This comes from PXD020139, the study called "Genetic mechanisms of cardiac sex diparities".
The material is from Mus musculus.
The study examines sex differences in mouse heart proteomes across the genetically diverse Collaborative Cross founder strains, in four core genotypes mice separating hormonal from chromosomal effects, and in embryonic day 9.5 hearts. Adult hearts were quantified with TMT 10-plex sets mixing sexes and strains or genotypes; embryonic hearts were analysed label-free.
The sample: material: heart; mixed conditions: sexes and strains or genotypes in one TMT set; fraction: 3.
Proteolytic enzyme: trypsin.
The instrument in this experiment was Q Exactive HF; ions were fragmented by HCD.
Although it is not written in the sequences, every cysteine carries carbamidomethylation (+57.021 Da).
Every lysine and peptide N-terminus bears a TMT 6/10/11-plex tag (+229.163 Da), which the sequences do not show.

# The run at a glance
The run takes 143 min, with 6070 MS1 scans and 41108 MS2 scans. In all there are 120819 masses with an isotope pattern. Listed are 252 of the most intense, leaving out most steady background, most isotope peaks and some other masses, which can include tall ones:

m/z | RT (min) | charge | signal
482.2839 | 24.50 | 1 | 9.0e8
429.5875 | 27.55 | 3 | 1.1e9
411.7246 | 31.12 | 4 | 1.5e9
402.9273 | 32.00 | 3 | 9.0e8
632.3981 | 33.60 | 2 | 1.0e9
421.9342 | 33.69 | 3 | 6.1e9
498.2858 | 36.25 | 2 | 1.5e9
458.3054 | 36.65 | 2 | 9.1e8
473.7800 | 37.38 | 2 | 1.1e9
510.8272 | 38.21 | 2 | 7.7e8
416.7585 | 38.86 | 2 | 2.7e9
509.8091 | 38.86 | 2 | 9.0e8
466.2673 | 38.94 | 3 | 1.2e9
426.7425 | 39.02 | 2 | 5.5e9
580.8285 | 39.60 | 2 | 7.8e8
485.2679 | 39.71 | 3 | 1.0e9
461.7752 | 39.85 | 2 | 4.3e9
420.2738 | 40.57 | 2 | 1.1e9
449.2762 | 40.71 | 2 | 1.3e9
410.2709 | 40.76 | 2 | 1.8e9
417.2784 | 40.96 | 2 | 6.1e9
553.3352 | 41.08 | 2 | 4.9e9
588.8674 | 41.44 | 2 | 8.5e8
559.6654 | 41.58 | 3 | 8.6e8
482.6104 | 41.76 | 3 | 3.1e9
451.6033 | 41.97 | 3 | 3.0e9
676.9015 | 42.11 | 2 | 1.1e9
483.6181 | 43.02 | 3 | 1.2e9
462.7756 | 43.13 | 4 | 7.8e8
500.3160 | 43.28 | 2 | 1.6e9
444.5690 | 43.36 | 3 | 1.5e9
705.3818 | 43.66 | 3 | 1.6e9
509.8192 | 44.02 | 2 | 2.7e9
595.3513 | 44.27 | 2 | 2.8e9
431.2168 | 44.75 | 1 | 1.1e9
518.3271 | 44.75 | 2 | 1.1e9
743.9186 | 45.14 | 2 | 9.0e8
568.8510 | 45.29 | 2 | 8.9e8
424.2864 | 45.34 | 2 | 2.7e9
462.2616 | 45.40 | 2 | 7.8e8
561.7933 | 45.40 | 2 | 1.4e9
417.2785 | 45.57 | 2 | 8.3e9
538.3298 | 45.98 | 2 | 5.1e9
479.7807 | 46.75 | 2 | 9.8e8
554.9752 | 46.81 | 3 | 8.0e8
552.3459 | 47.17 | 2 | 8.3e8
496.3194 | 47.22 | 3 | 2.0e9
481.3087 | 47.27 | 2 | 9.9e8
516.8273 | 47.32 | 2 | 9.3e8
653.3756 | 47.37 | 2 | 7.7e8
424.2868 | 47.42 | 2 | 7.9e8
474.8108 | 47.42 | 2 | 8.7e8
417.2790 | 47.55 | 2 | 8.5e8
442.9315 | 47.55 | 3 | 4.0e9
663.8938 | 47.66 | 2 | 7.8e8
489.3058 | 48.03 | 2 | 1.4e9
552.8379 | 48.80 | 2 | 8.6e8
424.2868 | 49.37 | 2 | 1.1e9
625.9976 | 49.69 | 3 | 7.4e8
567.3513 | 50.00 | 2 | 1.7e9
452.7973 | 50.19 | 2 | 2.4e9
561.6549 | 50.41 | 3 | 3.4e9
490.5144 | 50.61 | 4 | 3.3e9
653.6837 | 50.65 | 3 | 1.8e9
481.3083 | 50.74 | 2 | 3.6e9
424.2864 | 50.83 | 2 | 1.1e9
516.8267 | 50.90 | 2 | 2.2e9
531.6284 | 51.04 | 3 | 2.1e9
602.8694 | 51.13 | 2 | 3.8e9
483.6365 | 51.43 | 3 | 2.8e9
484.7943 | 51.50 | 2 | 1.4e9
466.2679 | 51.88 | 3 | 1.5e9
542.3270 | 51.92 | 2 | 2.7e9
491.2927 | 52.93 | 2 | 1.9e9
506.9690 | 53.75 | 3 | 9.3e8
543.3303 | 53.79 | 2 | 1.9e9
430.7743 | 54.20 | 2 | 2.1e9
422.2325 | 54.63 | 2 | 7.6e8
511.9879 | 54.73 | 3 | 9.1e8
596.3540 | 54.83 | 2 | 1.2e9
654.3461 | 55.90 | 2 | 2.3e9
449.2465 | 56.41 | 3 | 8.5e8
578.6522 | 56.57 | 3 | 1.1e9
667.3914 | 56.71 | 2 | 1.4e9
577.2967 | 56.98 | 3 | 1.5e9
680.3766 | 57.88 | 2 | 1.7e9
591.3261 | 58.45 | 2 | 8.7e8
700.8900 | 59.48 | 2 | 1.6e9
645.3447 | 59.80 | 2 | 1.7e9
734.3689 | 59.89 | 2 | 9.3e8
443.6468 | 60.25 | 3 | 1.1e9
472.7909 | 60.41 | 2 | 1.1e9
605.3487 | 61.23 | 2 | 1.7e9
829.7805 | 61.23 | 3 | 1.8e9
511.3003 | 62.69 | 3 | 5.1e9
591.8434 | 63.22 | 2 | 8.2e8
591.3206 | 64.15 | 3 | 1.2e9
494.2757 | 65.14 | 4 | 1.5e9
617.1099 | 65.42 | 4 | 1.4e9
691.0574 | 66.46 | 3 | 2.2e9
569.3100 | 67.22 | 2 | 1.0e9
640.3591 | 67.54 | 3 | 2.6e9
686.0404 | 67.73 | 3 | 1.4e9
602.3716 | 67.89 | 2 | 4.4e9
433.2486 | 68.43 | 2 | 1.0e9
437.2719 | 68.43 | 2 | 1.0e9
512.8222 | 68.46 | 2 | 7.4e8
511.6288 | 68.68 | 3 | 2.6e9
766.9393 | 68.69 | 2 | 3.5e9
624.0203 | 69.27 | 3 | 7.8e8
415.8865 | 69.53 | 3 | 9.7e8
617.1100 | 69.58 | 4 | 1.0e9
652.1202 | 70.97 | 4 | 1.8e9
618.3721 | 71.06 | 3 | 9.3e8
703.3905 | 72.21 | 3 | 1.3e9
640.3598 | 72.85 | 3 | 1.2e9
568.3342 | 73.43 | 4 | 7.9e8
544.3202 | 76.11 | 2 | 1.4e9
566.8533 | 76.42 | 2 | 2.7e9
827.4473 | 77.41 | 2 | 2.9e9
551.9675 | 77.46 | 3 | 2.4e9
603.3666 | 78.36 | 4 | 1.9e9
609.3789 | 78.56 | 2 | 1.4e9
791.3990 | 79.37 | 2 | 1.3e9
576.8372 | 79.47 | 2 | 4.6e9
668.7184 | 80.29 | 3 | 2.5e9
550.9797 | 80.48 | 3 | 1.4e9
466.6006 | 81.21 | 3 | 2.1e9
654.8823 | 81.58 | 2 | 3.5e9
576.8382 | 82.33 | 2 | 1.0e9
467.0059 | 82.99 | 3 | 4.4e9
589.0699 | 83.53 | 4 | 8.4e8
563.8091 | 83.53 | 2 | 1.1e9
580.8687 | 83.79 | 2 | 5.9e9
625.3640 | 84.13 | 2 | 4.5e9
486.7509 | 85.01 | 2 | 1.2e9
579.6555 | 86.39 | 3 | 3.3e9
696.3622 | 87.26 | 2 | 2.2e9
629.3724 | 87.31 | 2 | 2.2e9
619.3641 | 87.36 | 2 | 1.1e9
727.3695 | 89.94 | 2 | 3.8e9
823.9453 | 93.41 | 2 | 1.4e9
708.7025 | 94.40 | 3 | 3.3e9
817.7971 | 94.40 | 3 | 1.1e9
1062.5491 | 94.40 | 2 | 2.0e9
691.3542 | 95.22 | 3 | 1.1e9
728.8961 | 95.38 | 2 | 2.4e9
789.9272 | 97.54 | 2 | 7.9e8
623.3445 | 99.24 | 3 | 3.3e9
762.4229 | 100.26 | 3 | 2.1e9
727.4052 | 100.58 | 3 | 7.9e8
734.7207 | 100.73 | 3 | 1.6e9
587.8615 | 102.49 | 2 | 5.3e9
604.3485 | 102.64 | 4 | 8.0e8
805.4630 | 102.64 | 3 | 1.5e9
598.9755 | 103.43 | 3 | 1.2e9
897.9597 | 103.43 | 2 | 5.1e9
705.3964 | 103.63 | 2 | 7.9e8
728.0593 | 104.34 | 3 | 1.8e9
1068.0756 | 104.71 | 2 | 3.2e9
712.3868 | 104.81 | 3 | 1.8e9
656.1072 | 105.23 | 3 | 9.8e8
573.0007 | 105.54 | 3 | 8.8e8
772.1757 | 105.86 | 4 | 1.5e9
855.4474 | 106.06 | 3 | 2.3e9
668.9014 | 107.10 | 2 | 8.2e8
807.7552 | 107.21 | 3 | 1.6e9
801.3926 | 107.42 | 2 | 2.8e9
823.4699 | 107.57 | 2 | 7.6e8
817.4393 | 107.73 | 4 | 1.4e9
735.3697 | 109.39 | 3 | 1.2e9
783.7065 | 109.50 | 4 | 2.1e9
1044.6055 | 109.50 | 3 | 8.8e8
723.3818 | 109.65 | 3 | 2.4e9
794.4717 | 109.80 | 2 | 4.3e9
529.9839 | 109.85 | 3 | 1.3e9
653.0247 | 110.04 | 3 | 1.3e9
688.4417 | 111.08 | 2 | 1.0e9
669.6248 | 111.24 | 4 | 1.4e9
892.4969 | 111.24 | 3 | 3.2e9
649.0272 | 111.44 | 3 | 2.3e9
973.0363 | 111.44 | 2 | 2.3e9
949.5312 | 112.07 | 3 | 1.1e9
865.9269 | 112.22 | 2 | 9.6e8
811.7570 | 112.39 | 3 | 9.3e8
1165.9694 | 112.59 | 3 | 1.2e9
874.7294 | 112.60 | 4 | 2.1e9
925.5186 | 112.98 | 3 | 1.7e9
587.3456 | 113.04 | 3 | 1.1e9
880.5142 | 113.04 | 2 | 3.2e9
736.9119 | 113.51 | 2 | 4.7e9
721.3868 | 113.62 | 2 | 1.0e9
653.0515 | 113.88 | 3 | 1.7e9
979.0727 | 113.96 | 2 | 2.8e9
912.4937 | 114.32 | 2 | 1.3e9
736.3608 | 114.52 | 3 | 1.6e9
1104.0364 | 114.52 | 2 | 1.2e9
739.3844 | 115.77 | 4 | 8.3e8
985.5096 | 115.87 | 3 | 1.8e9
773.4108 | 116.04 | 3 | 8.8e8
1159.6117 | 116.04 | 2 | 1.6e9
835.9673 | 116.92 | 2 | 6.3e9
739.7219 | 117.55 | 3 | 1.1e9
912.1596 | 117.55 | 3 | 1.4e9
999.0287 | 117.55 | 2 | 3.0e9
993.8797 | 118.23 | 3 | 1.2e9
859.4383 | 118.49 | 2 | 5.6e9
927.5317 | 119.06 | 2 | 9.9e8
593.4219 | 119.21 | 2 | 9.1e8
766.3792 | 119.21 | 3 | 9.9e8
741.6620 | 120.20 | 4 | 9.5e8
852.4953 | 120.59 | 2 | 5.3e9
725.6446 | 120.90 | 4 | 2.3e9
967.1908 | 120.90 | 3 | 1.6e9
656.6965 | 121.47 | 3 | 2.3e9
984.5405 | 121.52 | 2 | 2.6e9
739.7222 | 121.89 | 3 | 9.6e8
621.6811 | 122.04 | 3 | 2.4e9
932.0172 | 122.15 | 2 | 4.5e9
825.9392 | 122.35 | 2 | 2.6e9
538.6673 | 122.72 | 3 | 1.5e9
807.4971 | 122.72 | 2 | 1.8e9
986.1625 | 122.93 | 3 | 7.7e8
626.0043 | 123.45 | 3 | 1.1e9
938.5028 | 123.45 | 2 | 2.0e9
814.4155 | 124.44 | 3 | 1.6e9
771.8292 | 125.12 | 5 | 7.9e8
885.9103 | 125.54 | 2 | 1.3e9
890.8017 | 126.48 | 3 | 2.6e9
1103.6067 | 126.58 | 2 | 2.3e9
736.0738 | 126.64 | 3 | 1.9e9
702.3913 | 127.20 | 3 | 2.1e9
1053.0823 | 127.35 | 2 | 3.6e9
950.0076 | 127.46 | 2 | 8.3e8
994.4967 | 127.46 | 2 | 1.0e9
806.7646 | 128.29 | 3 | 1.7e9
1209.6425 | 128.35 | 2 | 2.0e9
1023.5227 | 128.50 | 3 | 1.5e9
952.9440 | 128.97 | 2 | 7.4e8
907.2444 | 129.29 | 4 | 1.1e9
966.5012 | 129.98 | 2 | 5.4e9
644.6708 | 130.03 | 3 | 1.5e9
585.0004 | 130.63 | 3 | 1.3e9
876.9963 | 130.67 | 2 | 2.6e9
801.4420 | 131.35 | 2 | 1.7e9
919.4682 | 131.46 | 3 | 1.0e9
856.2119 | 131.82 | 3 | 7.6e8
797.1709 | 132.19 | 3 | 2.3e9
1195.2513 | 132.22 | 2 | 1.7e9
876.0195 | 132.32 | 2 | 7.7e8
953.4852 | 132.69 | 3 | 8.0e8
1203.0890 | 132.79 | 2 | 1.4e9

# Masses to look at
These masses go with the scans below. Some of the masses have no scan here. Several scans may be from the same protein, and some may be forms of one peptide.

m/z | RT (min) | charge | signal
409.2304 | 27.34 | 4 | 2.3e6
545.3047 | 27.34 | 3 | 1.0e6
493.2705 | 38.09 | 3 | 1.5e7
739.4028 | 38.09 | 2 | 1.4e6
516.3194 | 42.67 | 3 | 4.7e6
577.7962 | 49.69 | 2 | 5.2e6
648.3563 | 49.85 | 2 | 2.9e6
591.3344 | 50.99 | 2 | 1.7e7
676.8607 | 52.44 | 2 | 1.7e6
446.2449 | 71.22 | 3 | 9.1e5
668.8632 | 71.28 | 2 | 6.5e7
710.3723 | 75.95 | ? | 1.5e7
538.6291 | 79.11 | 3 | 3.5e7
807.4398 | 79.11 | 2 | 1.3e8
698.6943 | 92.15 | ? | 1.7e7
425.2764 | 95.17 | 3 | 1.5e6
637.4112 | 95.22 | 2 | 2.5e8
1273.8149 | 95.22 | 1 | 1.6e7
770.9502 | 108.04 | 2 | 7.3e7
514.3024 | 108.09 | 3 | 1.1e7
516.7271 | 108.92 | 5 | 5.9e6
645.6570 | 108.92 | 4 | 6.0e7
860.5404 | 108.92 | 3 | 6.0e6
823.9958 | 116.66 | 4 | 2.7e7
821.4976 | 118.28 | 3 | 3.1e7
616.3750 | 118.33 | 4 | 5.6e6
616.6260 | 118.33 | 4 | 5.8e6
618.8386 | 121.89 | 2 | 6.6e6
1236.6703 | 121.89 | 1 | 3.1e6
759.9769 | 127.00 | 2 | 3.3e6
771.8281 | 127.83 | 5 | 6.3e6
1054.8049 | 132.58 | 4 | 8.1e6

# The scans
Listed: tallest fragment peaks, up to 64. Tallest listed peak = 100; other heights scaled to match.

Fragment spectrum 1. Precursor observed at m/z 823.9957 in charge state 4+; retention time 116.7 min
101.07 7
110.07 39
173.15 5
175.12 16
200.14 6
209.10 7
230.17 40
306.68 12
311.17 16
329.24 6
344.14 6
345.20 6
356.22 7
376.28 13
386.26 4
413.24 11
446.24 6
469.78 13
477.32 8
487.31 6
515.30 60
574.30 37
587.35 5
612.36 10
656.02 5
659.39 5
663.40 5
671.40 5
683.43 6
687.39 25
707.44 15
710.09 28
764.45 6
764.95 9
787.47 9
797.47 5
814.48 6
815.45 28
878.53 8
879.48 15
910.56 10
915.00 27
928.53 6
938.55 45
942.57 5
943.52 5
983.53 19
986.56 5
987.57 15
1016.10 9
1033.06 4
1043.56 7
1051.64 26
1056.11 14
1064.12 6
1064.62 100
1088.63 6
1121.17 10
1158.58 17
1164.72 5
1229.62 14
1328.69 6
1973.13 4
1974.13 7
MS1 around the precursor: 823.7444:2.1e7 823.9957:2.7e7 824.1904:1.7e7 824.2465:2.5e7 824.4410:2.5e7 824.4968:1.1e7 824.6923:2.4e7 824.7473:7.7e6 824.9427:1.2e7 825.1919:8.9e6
Peptide: VGEPVNLLIPFQGKPRPQVTWTK with an M+1 precursor, 99%
Assignments: y1 = 376.28, y2 = 477.32, y3 = 663.40, y4 = 764.45, y7 = 1088.63, y9 2+ = 671.40, y11 2+ = 878.53, y12 2+ = 942.57, y13 2+ = 1016.10, y14 2+ = 1064.62, y14 3+ = 710.09, y15 2+ = 1121.17, b1 = 329.24, b2 = 386.26, b3 = 515.30, b4 = 612.36, b7 = 938.55, b8 = 1051.64, b9 = 1164.72, y14-NH3 2+ = 1056.11, a3 = 487.31, a7 = 910.56, internal-PVN = 311.17, internal-PFQGK = 787.47, immonium Q = 101.07, intact tag = 230.17

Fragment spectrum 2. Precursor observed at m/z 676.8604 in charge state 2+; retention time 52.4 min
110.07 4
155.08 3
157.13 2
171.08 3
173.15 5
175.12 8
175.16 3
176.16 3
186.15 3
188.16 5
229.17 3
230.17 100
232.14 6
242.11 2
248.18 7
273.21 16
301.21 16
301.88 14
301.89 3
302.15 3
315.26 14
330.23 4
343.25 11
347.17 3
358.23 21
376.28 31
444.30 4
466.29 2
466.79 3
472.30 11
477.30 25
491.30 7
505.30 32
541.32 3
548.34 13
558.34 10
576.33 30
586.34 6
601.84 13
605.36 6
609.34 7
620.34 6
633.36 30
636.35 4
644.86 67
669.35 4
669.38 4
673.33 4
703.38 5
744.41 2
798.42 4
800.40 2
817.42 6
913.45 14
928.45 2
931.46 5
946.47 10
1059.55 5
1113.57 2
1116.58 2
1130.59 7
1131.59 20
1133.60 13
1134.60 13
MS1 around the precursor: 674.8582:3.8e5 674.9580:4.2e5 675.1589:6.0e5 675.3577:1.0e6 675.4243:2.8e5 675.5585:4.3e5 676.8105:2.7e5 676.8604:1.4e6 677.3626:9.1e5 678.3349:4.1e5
Peptide: IENM[+15.9949]EDK, 90%
Assignments: y1 = 376.28, y2 = 491.30, y3 = 620.34, b1 = 343.25, b2 = 472.30, b3 = 586.34, y4-CH4SO = 703.38, y5-CH4SO = 817.42, y6-CH4SO = 946.47, b4-CH4SO = 669.38, b5-CH4SO = 798.42, b6-CH4SO = 913.45, a1 = 315.26, a2 = 444.30, a3 = 558.34, prec-CH4SO 2+ = 644.86, intact tag = 230.17

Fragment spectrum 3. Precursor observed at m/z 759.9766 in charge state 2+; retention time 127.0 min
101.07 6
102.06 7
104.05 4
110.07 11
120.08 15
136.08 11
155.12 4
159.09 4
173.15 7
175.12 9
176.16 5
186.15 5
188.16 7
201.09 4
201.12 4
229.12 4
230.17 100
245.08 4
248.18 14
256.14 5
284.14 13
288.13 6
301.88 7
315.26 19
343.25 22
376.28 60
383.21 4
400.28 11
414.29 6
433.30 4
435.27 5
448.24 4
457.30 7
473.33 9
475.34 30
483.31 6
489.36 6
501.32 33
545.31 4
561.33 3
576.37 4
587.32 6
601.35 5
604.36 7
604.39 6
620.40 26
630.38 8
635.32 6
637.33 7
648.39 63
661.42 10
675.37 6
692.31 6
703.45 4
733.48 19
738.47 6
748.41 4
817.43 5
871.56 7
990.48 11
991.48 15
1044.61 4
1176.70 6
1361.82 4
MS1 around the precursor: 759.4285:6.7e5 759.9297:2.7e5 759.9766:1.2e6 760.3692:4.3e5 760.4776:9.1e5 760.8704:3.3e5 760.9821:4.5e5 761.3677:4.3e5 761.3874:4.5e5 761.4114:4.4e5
Peptide: IGTFIPWVK, 99%
Assignments: y1 = 376.28, y2 = 475.34, y3 = 661.42, y5 = 871.56, y8 = 1176.70, b1 = 343.25, b2 = 400.28, b3 = 501.32, b4 = 648.39, b7 = 1044.61, b3-H2O = 483.31, b4-H2O = 630.38, a1 = 315.26, a3 = 473.33, a4 = 620.40, internal-PW-CO = 256.14, internal-PW = 284.14, internal-PWV = 383.21, immonium F = 120.08, immonium W = 159.09, intact tag = 230.17

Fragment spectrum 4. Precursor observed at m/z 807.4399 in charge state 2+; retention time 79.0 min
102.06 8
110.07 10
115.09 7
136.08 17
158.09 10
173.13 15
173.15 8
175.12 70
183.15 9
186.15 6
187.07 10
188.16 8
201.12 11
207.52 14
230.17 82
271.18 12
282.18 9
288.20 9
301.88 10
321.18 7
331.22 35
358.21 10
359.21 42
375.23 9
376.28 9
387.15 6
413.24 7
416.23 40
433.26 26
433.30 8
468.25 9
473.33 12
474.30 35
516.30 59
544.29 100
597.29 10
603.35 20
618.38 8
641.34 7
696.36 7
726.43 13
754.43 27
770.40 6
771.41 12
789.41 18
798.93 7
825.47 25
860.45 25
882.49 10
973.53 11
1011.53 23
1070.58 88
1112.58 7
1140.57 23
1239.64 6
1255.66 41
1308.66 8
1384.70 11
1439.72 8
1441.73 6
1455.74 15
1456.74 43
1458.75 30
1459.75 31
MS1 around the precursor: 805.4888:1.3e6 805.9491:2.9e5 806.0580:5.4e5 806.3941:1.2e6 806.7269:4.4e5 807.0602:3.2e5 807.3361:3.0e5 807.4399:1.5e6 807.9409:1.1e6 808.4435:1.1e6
Peptide: EGQPLAGEEVSIR, 99%
Assignments: y1 = 175.12, y2 = 288.20, y3 = 375.23, y4 = 474.30, y5 = 603.35, y7 = 789.41, y8 = 860.45, y9 = 973.53, y10 = 1070.58, y12 = 1255.66, b1 = 359.21, b2 = 416.23, b3 = 544.29, b4 = 641.34, b5 = 754.43, b6 = 825.47, b7 = 882.49, b8 = 1011.53, b9 = 1140.57, b10 = 1239.64, y1-NH3 = 158.09, y2-NH3 = 271.18, y3-NH3 = 358.21, y7-H2O = 771.41, b11-H2O = 1308.66, a1 = 331.22, a3 = 516.30, a5 = 726.43, a9 = 1112.58, prec-NH3 2+ = 798.93, internal-SI-CO = 173.13, internal-GE = 187.07, internal-SI = 201.12, internal-PLA = 282.18, internal-AGEE = 387.15, internal-PLAGE = 468.25, internal-PLAGEE = 597.29, immonium E = 102.06, intact tag = 230.17

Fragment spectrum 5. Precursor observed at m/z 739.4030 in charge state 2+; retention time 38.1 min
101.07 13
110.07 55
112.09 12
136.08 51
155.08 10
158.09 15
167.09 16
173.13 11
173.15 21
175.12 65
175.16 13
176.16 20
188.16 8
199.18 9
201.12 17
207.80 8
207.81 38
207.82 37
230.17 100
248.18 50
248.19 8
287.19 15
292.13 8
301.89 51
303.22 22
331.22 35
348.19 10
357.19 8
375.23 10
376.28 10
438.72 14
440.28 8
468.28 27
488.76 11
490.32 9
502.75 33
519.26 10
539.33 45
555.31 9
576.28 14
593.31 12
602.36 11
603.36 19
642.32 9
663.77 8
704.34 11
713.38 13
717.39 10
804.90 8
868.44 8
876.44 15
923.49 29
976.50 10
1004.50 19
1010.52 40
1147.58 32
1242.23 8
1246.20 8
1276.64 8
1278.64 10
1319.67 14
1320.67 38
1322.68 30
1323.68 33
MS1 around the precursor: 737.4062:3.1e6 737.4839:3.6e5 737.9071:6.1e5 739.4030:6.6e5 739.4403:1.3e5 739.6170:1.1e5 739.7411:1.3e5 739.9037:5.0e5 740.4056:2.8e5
Peptide: THSGTYQVTVR, 99%
Assignments: y1 = 175.12, y3 = 375.23, y5 = 602.36, y8 = 923.49, y9 = 1010.52, y10 = 1147.58, b1 = 331.22, b2 = 468.28, b3 = 555.31, b5 = 713.38, b5 2+ = 357.19, b6 = 876.44, b6 2+ = 438.72, b7 = 1004.50, b7 2+ = 502.75, y1-NH3 = 158.09, b5-H2O 2+ = 348.19, a1 = 303.22, a2 = 440.28, a7 = 976.50, immonium Q = 101.07, immonium H = 110.07, immonium R-NH3 = 112.09, immonium Y = 136.08, intact tag = 230.17

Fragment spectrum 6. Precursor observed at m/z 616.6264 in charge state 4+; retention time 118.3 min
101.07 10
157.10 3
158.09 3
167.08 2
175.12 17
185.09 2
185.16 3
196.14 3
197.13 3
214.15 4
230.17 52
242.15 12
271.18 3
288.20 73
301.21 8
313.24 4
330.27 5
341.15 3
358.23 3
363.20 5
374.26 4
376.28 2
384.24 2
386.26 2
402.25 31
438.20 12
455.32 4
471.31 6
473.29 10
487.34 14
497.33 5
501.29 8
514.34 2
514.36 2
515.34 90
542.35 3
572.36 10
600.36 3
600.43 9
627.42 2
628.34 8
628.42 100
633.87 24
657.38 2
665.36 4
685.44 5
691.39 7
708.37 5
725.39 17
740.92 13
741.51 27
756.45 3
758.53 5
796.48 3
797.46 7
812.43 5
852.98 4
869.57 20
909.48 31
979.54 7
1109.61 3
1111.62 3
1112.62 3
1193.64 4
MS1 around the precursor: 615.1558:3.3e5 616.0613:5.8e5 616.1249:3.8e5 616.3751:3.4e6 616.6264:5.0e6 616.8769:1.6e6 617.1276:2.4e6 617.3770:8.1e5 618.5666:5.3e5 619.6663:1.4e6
Peptide: ATLILQIVDKPSPPQDIR with an M+1 precursor, 99%
Assignments: y1 = 175.12, y2 = 288.20, y5 = 628.34, y6 = 725.39, y6 2+ = 363.20, y7 = 812.43, y8 = 909.48, y9 2+ = 633.87, y10 2+ = 691.39, y11 2+ = 740.92, y12 2+ = 797.46, b1 = 301.21, b2 = 402.25, b3 = 515.34, b4 = 628.42, b5 = 741.51, b6 = 869.57, y1-NH3 = 158.09, y2-NH3 = 271.18, y6-NH3 = 708.37, y13-NH3 2+ = 852.98, b2-H2O = 384.24, b3-H2O = 497.33, a2 = 374.26, a3 = 487.34, a4 = 600.43, internal-PS-CO = 157.10, internal-PS-H2O = 167.08, internal-PS = 185.09, internal-LQ-CO = 214.15, internal-LQ = 242.15, internal-PQD = 341.15, internal-PPQD = 438.20, internal-KP = 455.32, internal-DK = 473.29, internal-KPS = 542.35, internal-VDK = 572.36, internal-DKPS = 657.38, internal-IVDK = 685.44, immonium Q = 101.07, intact tag = 230.17

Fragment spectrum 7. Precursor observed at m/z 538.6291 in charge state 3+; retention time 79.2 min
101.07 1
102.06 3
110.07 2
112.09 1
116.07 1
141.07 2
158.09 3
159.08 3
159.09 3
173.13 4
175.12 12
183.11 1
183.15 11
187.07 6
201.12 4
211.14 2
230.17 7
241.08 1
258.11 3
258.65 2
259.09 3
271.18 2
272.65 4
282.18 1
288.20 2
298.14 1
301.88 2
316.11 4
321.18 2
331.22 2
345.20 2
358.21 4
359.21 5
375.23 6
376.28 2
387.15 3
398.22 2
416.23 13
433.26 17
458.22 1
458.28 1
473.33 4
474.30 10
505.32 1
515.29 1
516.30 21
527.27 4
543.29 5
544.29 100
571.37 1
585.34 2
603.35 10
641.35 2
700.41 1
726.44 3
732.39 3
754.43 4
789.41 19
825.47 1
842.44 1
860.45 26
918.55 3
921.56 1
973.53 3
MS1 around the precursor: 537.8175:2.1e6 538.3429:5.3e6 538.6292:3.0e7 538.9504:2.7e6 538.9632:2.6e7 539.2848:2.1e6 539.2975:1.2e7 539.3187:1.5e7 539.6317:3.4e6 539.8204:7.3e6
The same neutral mass as scan 4, at another charge and at about the same time. Shared peaks include scan 4's y1, y2, y3, y4, y5, y7, y8 and y9.
Peptide: EGQPLAGEEVSIR, 99%
Assignments: y1 = 175.12, y2 = 288.20, y3 = 375.23, y4 = 474.30, y5 = 603.35, y6 = 732.39, y7 = 789.41, y8 = 860.45, y9 = 973.53, b1 = 359.21, b2 = 416.23, b3 = 544.29, b4 = 641.35, b5 = 754.43, b6 = 825.47, y1-NH3 = 158.09, y2-NH3 = 271.18, y3-NH3 = 358.21, y5-H2O = 585.34, y8-H2O = 842.44, b2-H2O = 398.22, b3-NH3 = 527.27, a1 = 331.22, a3 = 516.30, a5 = 726.44, internal-GE-CO = 159.08, internal-SI-CO = 173.13, internal-SI-H2O = 183.11, internal-PL-CO = 183.15, internal-GE = 187.07, internal-SI = 201.12, internal-PL = 211.14, internal-EE-H2O = 241.08, internal-AGE = 258.11, internal-EE = 259.09, internal-PLA = 282.18, internal-GEE = 316.11, internal-AGEE = 387.15, immonium Q = 101.07, immonium E = 102.06, immonium R-NH3 = 112.09, intact tag = 230.17

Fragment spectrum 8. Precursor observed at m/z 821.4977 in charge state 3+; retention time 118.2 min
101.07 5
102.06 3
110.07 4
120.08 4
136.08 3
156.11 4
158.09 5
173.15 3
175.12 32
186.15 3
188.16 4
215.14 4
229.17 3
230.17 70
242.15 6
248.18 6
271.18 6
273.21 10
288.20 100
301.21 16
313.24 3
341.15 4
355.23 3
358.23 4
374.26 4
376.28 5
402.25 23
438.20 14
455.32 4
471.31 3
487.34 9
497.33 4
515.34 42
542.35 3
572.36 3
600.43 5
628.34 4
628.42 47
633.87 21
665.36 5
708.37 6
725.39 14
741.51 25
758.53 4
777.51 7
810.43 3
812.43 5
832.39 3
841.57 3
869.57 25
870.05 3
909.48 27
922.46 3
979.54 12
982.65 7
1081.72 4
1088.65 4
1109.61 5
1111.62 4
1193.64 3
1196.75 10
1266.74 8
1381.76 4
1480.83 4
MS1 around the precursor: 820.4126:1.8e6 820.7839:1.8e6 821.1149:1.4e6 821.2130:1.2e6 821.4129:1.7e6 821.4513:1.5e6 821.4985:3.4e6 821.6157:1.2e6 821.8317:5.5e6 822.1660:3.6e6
Peptide: ATLILQIVDKPSPPQDIR, 99%
Assignments: y1 = 175.12, y2 = 288.20, y5 = 628.34, y6 = 725.39, y7 = 812.43, y8 = 909.48, y9 = 1266.74, y9 2+ = 633.87, y10 = 1381.76, y11 = 1480.83, b1 = 301.21, b2 = 402.25, b3 = 515.34, b4 = 628.42, b5 = 741.51, b6 = 869.57, b7 = 982.65, b8 = 1081.72, b9 = 1196.75, b10 2+ = 777.51, y1-NH3 = 158.09, y2-NH3 = 271.18, y6-NH3 = 708.37, b3-H2O = 497.33, a1 = 273.21, a2 = 374.26, a3 = 487.34, a4 = 600.43, a6 = 841.57, internal-TL = 215.14, internal-LQ = 242.15, internal-PQD = 341.15, internal-ILQ = 355.23, internal-PPQD = 438.20, internal-KP = 455.32, internal-KPS = 542.35, internal-VDK = 572.36, immonium Q = 101.07, intact tag = 230.17

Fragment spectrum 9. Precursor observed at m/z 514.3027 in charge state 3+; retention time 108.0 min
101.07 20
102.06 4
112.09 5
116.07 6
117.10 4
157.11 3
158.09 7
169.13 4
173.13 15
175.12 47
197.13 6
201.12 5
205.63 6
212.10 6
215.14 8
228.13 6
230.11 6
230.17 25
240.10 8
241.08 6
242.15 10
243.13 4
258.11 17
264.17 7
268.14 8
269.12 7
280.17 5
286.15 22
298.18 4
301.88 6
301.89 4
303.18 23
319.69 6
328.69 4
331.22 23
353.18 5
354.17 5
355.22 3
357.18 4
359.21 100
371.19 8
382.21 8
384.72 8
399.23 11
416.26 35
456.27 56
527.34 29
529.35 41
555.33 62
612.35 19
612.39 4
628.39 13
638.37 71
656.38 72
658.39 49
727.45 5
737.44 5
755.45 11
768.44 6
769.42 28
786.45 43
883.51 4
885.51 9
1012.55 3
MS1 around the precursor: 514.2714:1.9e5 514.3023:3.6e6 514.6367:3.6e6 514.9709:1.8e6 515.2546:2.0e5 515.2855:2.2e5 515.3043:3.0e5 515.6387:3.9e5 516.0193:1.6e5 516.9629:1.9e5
Peptide: EPVTVQEILQR, 99%
Assignments: y1 = 175.12, y2 = 303.18, y3 = 416.26, y4 = 529.35, y5 = 658.39, y6 = 786.45, y7 = 885.51, b1 = 359.21, b2 = 456.27, b3 = 555.33, b4 = 656.38, b5 = 755.45, b6 = 883.51, b7 = 1012.55, y1-H2O = 157.11, y1-NH3 = 158.09, y2-NH3 = 286.15, y3-NH3 = 399.23, y6-H2O = 768.44, y6-NH3 = 769.42, y6-H2O 2+ = 384.72, b4-H2O = 638.37, b5-H2O = 737.44, a1 = 331.22, a3 = 527.34, a4 = 628.39, a5 = 727.45, internal-PV-CO = 169.13, internal-VT-CO = 173.13, internal-PV = 197.13, internal-VT = 201.12, internal-EI-CO = 215.14, internal-VQ = 228.13, internal-QE-CO = 230.11, internal-QE-H2O = 240.10, internal-LQ = 242.15, internal-EI = 243.13, internal-QE = 258.11, internal-PVT-H2O = 280.17, internal-PVT = 298.18, internal-QEI-H2O = 353.18, internal-VQE = 357.18, internal-QEI = 371.19, immonium Q = 101.07, immonium E = 102.06, immonium R-NH3 = 112.09, intact tag = 230.17

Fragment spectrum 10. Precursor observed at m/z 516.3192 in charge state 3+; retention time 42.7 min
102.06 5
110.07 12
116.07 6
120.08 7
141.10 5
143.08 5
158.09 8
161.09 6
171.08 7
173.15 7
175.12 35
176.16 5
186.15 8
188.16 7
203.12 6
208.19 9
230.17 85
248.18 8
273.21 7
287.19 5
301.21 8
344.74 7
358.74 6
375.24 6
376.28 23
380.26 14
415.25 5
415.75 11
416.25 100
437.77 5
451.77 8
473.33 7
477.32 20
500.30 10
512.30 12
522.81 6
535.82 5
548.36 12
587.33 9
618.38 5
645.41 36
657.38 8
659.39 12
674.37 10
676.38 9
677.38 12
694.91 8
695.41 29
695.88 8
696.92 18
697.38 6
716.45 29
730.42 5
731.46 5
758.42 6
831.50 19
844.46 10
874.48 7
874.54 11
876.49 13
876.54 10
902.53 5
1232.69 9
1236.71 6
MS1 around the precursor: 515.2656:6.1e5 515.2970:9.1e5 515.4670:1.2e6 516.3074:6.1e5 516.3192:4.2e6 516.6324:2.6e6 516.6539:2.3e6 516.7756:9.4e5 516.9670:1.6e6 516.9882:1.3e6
Peptide: KEDAPATK, 99%
Assignments: y1 = 376.28, y2 = 477.32, y3 = 548.36, y4 = 645.41, y5 = 716.45, b2 2+ = 358.74, b3 = 831.50, b3 2+ = 416.25, b4 = 902.53, b4 2+ = 451.77, b5 2+ = 500.30, b6 2+ = 535.82, a4 = 874.54, immonium E = 102.06, intact tag = 230.17

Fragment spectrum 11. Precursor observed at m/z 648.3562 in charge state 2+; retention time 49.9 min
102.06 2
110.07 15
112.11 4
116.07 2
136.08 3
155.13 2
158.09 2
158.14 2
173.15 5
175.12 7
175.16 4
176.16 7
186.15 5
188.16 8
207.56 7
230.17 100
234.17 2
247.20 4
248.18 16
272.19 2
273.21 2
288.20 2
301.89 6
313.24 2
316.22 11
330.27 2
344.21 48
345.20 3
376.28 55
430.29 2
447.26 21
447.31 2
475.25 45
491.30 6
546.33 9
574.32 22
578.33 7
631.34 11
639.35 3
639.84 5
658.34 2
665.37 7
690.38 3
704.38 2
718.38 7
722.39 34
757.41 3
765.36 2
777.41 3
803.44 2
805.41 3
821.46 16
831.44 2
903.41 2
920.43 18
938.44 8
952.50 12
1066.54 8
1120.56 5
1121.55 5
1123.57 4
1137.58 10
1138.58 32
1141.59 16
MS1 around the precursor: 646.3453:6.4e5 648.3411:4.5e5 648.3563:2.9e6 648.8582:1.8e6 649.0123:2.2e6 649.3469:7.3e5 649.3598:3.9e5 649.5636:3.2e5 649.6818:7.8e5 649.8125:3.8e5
Peptide: NMVGSSDK, 99%
Assignments: y1 = 376.28, y2 = 491.30, y3 = 578.33, y4 = 665.37, y5 = 722.39, y6 = 821.46, y7 = 952.50, b1 = 344.21, b2 = 475.25, b3 = 574.32, b4 = 631.34, b5 = 718.38, b6 = 805.41, b7 = 920.43, y5-H2O = 704.38, y6-H2O = 803.44, b7-NH3 = 903.41, a1 = 316.22, a2 = 447.26, a3 = 546.33, a5 = 690.38, a6 = 777.41, prec-H2O 2+ = 639.35, prec-NH3 2+ = 639.84, intact tag = 230.17

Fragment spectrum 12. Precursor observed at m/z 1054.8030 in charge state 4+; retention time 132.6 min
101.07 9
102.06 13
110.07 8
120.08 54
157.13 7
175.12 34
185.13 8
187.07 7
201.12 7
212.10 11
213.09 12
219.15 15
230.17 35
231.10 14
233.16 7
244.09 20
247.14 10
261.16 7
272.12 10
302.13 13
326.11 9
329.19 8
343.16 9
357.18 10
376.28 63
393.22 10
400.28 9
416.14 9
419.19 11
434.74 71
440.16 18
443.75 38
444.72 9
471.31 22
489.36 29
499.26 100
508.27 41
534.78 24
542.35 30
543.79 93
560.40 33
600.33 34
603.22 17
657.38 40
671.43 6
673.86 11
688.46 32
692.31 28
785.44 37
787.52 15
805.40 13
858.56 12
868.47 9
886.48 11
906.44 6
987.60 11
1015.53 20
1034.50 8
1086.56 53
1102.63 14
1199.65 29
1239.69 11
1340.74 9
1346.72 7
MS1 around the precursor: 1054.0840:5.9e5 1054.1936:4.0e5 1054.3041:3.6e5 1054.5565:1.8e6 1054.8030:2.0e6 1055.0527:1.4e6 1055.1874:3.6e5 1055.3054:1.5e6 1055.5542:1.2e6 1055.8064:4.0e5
Peptide: GLAADQTEALFVGDAILSVN[+0.9840]GEDLSSATHDEAVQALK with an M+1 precursor, 60%; or GLAADQTEALFVGDAILSVNGEDLSSATHDEAVQALK with an M+2 precursor, 25%
Either deamidation, or the instrument picked a heavier isotope.
Assignments for the leading candidate: y1 = 376.28, y2 = 489.36, y3 = 560.40, y4 = 688.46, y5 = 787.52, y6 = 858.56, y7 = 987.60, y8 = 1102.63, y9 = 1239.69, y10 = 1340.74, b2 = 400.28, b3 = 471.31, b4 = 542.35, b5 = 657.38, b6 = 785.44, b7 = 886.48, b8 = 1015.53, b9 = 1086.56, b10 = 1199.65, b11 = 1346.72, y4-NH3 = 671.43, b7-H2O = 868.47, internal-LA-CO = 157.13, internal-LA = 185.13, internal-AD = 187.07, internal-LS = 201.12, internal-TE-H2O = 213.09, internal-FV-CO = 219.15, internal-TE = 231.10, internal-LF-CO = 233.16, internal-DQ = 244.09, internal-FV = 247.14, internal-LF = 261.16, internal-VGD = 272.12, internal-TEA = 302.13, internal-VGDA = 343.16, internal-GDAI = 357.18, internal-FVGD = 419.19, immonium Q = 101.07, immonium E = 102.06, immonium H = 110.07, immonium F = 120.08, intact tag = 230.17

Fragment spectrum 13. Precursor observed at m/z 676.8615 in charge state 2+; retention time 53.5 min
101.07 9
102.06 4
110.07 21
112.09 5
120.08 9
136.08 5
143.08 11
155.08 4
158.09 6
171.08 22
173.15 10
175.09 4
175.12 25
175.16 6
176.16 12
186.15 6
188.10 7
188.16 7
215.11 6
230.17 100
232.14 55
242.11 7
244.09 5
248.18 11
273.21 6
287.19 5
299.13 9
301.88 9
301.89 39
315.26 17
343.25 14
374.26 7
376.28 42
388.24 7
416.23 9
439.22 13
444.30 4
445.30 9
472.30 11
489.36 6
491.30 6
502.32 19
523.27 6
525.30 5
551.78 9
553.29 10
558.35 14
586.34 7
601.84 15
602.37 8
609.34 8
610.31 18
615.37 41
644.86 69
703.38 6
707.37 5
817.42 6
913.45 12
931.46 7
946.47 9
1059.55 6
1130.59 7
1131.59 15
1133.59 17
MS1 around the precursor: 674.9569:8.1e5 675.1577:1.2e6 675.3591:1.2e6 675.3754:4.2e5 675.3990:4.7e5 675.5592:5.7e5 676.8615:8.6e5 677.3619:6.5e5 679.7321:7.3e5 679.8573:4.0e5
The same precursor as scan 2. The peaks in common include that scan's b1, b2, b3, y1 and y2.
Peptide: IENM[+15.9949]EDK, 90%
Assignments: y1 = 376.28, y2 = 491.30, b1 = 343.25, b2 = 472.30, b3 = 586.34, y4-CH4SO = 703.38, y5-CH4SO = 817.42, y6-CH4SO = 946.47, b6-CH4SO = 913.45, a1 = 315.26, a2 = 444.30, a3 = 558.35, prec-CH4SO 2+ = 644.86, immonium E = 102.06, intact tag = 230.17

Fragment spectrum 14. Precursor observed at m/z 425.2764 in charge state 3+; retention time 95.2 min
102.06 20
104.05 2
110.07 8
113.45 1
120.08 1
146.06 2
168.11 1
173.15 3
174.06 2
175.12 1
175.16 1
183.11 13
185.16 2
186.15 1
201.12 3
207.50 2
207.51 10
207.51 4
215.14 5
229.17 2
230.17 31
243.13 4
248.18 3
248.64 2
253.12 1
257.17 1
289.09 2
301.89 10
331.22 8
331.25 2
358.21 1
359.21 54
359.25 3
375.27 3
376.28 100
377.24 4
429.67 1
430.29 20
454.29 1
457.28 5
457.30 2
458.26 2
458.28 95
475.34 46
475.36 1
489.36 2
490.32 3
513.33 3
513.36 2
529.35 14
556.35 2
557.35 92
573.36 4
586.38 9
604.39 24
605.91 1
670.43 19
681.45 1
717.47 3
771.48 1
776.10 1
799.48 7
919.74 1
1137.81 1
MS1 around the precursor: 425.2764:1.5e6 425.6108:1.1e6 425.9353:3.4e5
Peptide: EVVLEVK, 99%
Assignments: y1 = 376.28, y2 = 475.34, y3 = 604.39, y4 = 717.47, b1 = 359.21, b2 = 458.28, b3 = 557.35, b4 = 670.43, b5 = 799.48, y1-NH3 = 359.25, y3-H2O = 586.38, a1 = 331.22, a2 = 430.29, a3 = 529.35, a5 = 771.48, internal-LE-CO = 215.14, internal-LE = 243.13, immonium E = 102.06, intact tag = 230.17

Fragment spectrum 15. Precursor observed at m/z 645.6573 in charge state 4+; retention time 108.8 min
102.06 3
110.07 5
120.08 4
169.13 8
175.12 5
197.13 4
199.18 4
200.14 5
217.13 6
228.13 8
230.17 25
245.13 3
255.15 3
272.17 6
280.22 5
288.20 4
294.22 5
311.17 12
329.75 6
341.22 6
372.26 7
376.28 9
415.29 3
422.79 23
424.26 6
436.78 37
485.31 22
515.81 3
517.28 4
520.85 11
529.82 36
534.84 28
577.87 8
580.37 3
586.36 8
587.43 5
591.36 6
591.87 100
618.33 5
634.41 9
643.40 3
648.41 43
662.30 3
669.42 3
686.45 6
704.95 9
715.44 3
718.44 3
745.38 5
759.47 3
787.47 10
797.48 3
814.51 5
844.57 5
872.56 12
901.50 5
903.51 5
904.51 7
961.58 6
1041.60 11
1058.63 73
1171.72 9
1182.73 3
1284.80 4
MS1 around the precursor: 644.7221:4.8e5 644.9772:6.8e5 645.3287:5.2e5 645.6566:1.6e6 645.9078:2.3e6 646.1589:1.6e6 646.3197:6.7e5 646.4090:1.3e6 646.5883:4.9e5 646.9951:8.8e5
Peptide: KVGEPVNLLIPFQGKPR, 99%
Assignments: y1 = 175.12, y2 = 272.17, y4 = 686.45, y5 = 814.51, y6 = 961.58, y7 = 1058.63, y7 2+ = 529.82, y8 = 1171.72, y8 2+ = 586.36, y9 = 1284.80, b1 = 587.43, b1 2+ = 294.22, b3 2+ = 372.26, b4 = 872.56, b4 2+ = 436.78, b5 2+ = 485.31, b6 2+ = 534.84, b7 = 1182.73, b7 2+ = 591.87, b8 2+ = 648.41, b9 2+ = 704.95, y2-NH3 = 255.15, y4-NH3 = 669.42, y5-NH3 = 797.48, y7-NH3 = 1041.60, a4 = 844.57, internal-PV-CO = 169.13, internal-PV = 197.13, internal-NL-CO = 200.14, internal-PF-CO = 217.13, internal-NL = 228.13, internal-PF = 245.13, internal-PVN = 311.17, internal-NLL = 341.22, internal-GK = 415.29, internal-PVNL = 424.26, internal-PFQGK = 787.47, immonium E = 102.06, immonium F = 120.08, intact tag = 230.17

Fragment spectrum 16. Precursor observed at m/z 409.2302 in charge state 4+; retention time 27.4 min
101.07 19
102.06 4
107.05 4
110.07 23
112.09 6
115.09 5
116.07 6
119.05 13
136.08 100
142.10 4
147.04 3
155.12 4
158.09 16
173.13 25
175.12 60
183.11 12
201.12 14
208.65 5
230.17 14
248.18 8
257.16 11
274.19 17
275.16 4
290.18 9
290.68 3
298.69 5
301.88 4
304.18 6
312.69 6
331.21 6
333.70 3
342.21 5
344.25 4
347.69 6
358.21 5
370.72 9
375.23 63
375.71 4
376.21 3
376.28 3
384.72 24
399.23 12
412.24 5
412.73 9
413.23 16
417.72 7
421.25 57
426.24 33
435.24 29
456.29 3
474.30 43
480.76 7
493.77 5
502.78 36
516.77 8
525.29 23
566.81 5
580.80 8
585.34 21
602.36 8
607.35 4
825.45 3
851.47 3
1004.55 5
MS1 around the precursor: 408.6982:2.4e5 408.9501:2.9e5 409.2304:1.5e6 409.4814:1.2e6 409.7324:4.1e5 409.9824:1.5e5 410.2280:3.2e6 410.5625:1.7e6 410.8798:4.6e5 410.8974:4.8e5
Relative to scan 5, the neutral mass is about 156.10 Da heavier. The peaks in common include that scan's y1, y3 and y5. Moved by the same mass, divided by the ion's charge: that scan's b5 2+ to 435.24 (b6 2+ here), b6 2+ to 516.77 (b7 2+ here), b7 2+ to 580.80 (b8 2+ here).
Peptide: RTHSGTYQVTVR, 99%
Assignments: y1 = 175.12, y2 = 274.19, y3 = 375.23, y4 = 474.30, y5 = 602.36, b3 2+ = 312.69, b5 2+ = 384.72, b6 2+ = 435.24, b7 2+ = 516.77, b8 2+ = 580.80, y1-NH3 = 158.09, y2-NH3 = 257.16, y3-NH3 = 358.21, y4-H2O = 456.29, y5-NH3 = 585.34, b3-NH3 = 607.35, b3-NH3 2+ = 304.18, b4-NH3 2+ = 347.69, b5-H2O 2+ = 375.71, b5-NH3 2+ = 376.21, b6-H2O = 851.47, b6-H2O 2+ = 426.24, internal-VT-CO = 173.13, internal-VT-H2O = 183.11, internal-VT = 201.12, immonium Q = 101.07, immonium H = 110.07, immonium R-NH3 = 112.09, immonium Y = 136.08, intact tag = 230.17

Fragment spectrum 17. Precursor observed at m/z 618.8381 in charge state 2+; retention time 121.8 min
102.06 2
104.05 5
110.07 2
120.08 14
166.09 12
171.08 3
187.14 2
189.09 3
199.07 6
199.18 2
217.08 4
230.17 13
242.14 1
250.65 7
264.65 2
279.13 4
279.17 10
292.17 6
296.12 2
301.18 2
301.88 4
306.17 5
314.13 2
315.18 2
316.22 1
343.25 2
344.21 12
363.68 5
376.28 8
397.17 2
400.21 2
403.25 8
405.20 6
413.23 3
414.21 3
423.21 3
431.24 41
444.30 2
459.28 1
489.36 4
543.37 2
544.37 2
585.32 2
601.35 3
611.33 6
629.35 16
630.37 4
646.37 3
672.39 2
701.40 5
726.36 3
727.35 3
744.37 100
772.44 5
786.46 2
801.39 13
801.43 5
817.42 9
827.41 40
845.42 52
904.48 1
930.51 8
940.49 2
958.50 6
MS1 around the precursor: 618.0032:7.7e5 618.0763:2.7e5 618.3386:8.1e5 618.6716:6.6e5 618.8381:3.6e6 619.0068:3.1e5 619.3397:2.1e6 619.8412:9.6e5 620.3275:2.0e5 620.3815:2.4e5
Peptide: NSPTDTILF, 99%
Assignments: y1 = 166.09, y2 = 279.17, b1 = 344.21, b2 = 431.24, b4 = 629.35, b5 = 744.37, b6 = 845.42, b7 = 958.50, b2-H2O = 413.23, b4-H2O = 611.33, b5-H2O = 726.36, b5-NH3 = 727.35, b6-H2O = 827.41, b7-H2O = 940.49, a1 = 316.22, a2 = 403.25, a4 = 601.35, a6 = 817.42, a7 = 930.51, internal-TD-CO = 189.09, internal-TD-H2O = 199.07, internal-TD = 217.08, internal-PTD-H2O = 296.12, internal-PTD = 314.13, immonium F = 120.08, intact tag = 230.17

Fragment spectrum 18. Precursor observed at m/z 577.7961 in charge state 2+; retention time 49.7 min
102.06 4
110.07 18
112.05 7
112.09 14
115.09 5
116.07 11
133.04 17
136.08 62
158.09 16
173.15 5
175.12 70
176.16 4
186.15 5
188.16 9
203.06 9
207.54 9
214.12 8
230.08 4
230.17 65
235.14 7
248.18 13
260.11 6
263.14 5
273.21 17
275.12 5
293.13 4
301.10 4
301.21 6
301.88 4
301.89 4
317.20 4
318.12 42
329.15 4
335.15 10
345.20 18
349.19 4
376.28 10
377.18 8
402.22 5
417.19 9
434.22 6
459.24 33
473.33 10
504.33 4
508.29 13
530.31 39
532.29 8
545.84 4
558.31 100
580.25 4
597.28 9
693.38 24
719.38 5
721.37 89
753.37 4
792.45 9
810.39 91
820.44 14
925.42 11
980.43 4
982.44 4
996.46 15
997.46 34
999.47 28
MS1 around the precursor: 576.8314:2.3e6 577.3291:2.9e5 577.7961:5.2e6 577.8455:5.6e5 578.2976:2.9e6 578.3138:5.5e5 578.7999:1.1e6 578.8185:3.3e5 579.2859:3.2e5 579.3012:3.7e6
Peptide: DGGVYVCR, 99%
Assignments: y1 = 175.12, y2 = 335.15, y3 = 434.22, y4 = 597.28, y6 = 753.37, y7 = 810.39, b1 = 345.20, b2 = 402.22, b3 = 459.24, b4 = 558.31, b5 = 721.37, b6 = 820.44, y1-NH3 = 158.09, y2-NH3 = 318.12, y3-NH3 = 417.19, y4-NH3 = 580.25, a1 = 317.20, a4 = 530.31, a5 = 693.38, a6 = 792.45, internal-GGV = 214.12, internal-VY-CO = 235.14, internal-VC = 260.11, internal-VY = 263.14, internal-GGVY = 377.18, immonium R-NH3 = 112.09, immonium C(cam) = 133.04, immonium Y = 136.08, intact tag = 230.17

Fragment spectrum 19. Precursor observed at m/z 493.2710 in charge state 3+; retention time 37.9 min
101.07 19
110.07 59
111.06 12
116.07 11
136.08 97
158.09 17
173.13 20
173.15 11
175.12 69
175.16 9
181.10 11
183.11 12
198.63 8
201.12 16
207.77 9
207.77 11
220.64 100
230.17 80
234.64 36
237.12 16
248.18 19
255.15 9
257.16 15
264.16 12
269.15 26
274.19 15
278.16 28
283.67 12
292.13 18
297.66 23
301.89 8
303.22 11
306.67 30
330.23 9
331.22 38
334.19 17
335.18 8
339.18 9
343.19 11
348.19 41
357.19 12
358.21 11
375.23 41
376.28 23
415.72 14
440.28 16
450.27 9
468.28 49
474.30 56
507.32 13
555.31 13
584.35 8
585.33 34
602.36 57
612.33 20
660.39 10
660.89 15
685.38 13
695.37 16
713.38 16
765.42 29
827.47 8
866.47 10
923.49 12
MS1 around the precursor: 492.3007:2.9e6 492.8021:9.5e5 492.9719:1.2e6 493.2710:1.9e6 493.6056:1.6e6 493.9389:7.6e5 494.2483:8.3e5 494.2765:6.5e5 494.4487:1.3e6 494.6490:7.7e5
Same neutral mass as scan 5, in a different charge state and at about the same time. The peaks in common include that scan's b2, b3, b5, b5 2+, y1, y3, y5 and y8.
Peptide: THSGTYQVTVR, 99%
Assignments: y1 = 175.12, y2 = 274.19, y3 = 375.23, y4 = 474.30, y5 = 602.36, y6 = 765.42, y7 = 866.47, y8 = 923.49, b1 = 331.22, b2 = 468.28, b2 2+ = 234.64, b3 = 555.31, b3 2+ = 278.16, b4 = 612.33, b4 2+ = 306.67, b5 = 713.38, b5 2+ = 357.19, y1-NH3 = 158.09, y2-NH3 = 257.16, y3-NH3 = 358.21, y5-H2O = 584.35, y5-NH3 = 585.33, b2-H2O = 450.27, b3-H2O 2+ = 269.15, b4-H2O 2+ = 297.66, b5-H2O = 695.37, b5-H2O 2+ = 348.19, a1 = 303.22, a2 = 440.28, a5 = 685.38, internal-VT-CO = 173.13, internal-VT-H2O = 183.11, internal-VT = 201.12, internal-YQ = 292.13, immonium Q = 101.07, immonium H = 110.07, immonium Y = 136.08, intact tag = 230.17

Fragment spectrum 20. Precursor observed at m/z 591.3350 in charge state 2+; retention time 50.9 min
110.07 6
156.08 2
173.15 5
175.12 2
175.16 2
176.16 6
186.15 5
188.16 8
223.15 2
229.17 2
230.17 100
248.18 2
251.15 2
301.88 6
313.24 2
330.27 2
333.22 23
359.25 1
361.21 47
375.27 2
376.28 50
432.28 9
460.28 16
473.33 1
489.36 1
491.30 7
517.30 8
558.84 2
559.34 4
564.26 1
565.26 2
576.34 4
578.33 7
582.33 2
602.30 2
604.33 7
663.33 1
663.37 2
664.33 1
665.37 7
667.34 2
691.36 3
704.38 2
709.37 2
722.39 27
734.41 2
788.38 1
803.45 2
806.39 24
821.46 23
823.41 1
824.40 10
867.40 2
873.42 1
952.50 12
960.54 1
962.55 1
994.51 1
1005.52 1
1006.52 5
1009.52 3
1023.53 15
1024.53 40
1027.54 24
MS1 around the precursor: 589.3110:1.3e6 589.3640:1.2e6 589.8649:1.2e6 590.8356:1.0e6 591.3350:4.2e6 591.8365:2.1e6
Against scan 11, this peptide measures about 114.04 Da lighter. Recurring here: scan 11's y1, y2, y3, y4, y5 and y6. Moved by the same mass: that scan's b2 to 361.21 (b1 here), b3 to 460.28 (b2 here), b4 to 517.30 (b3 here), b5 to 604.33 (b4 here), b6 to 691.36 (b5 here).
Peptide: MVGSSDK, 99%
Assignments: y1 = 376.28, y2 = 491.30, y3 = 578.33, y4 = 665.37, y5 = 722.39, y6 = 821.46, b1 = 361.21, b2 = 460.28, b3 = 517.30, b4 = 604.33, b5 = 691.36, b6 = 806.39, y1-NH3 = 359.25, y5-H2O = 704.38, y6-H2O = 803.45, b6-H2O = 788.38, a1 = 333.22, a2 = 432.28, a4 = 576.34, a5 = 663.37, prec-H2O 2+ = 582.33, intact tag = 230.17

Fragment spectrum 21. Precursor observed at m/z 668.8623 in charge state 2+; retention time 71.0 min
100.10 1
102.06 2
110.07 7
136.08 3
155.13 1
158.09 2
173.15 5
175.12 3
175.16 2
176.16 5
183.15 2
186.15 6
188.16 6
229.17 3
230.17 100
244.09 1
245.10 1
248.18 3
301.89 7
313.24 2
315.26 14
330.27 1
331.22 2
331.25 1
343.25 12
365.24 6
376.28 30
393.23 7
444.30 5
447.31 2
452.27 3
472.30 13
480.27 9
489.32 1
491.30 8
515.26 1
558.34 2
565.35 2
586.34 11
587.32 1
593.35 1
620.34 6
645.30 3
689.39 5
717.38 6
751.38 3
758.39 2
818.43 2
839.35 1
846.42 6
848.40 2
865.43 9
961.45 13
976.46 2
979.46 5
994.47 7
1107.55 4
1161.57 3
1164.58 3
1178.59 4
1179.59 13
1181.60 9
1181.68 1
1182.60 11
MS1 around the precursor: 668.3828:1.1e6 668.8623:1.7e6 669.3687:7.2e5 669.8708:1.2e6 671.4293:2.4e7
Relative to scan 2, this peptide measures about 16.00 Da lighter. Recurring here: that scan's b1, b2, b3, y1, y2 and y3.
Peptide: IENMEDK, 99%
Assignments: y1 = 376.28, y2 = 491.30, y3 = 620.34, y4 = 751.38, y5 = 865.43, y6 = 994.47, b1 = 343.25, b2 = 472.30, b3 = 586.34, b4 = 717.38, b5 = 846.42, b6 = 961.45, y5-NH3 = 848.40, y6-H2O = 976.46, a1 = 315.26, a2 = 444.30, a3 = 558.34, a4 = 689.39, a5 = 818.43, immonium E = 102.06, intact tag = 230.17

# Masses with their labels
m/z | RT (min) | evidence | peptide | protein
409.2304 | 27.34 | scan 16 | RTHSGTYQVTVR | Mybpc3
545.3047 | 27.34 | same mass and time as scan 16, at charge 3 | RTHSGTYQVTVR | Mybpc3
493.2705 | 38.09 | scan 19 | THSGTYQVTVR | Mybpc3
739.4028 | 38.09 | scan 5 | THSGTYQVTVR | Mybpc3
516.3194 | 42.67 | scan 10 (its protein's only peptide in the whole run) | KEDAPATK | Nup153 (rests on one peptide)
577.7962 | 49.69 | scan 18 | DGGVYVCR | Mybpc3
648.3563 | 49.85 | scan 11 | NMVGSSDK | Mybpc3
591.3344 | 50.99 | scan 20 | MVGSSDK | Mybpc3
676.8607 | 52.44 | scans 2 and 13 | IENM[+15.9949]EDK | Mybpc3
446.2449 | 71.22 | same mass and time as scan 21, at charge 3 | IENMEDK | Mybpc3
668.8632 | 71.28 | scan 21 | IENMEDK | Mybpc3
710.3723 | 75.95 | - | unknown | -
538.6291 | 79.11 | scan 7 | EGQPLAGEEVSIR | Mybpc3
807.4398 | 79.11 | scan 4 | EGQPLAGEEVSIR | Mybpc3
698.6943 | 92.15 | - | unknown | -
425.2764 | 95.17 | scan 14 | EVVLEVK | Snta1
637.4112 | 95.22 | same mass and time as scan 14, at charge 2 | EVVLEVK | Snta1
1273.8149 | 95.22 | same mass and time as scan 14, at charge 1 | EVVLEVK | Snta1
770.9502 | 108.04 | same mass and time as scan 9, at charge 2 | EPVTVQEILQR | Mybpc3
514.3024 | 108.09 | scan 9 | EPVTVQEILQR | Mybpc3
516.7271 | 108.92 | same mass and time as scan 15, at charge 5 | KVGEPVNLLIPFQGKPR | Mybpc3
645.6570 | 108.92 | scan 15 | KVGEPVNLLIPFQGKPR | Mybpc3
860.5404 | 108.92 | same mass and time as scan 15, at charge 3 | KVGEPVNLLIPFQGKPR | Mybpc3
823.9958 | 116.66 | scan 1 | VGEPVNLLIPFQGKPRPQVTWTK with an M+1 precursor | Mybpc3
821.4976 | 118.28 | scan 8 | ATLILQIVDKPSPPQDIR | Mybpc3
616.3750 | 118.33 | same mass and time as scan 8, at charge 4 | ATLILQIVDKPSPPQDIR | Mybpc3
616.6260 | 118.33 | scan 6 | ATLILQIVDKPSPPQDIR with an M+1 precursor | Mybpc3
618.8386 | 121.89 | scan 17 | NSPTDTILF | Mybpc3
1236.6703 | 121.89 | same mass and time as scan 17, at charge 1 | NSPTDTILF | Mybpc3
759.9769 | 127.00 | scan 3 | IGTFIPWVK | Snta1
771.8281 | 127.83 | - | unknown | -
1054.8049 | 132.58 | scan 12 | GLAADQTEALFVGDAILSVN[+0.9840]GEDLSSATHDEAVQALK with an M+1 precursor (uncertain) | Snta1

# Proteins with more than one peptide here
- Scans 1, 2, 4, 5, 6, 7, 8, 9, 11, 13, 15, 16, 17, 18, 19, 20 and 21: 12 peptides of Myosin-binding protein C, cardiac-type (Mybpc3, O70468). These scans cover residues 956-966, 982-1027, 1033-1069, 1139-1146 and 1243-1250 of its 1270 residues.
- Scans 3, 12 and 14: 3 peptides of Alpha-1-syntrophin (Snta1, Q61234). These scans cover residues 114-150, 155-161 and 262-270 of its 503 residues.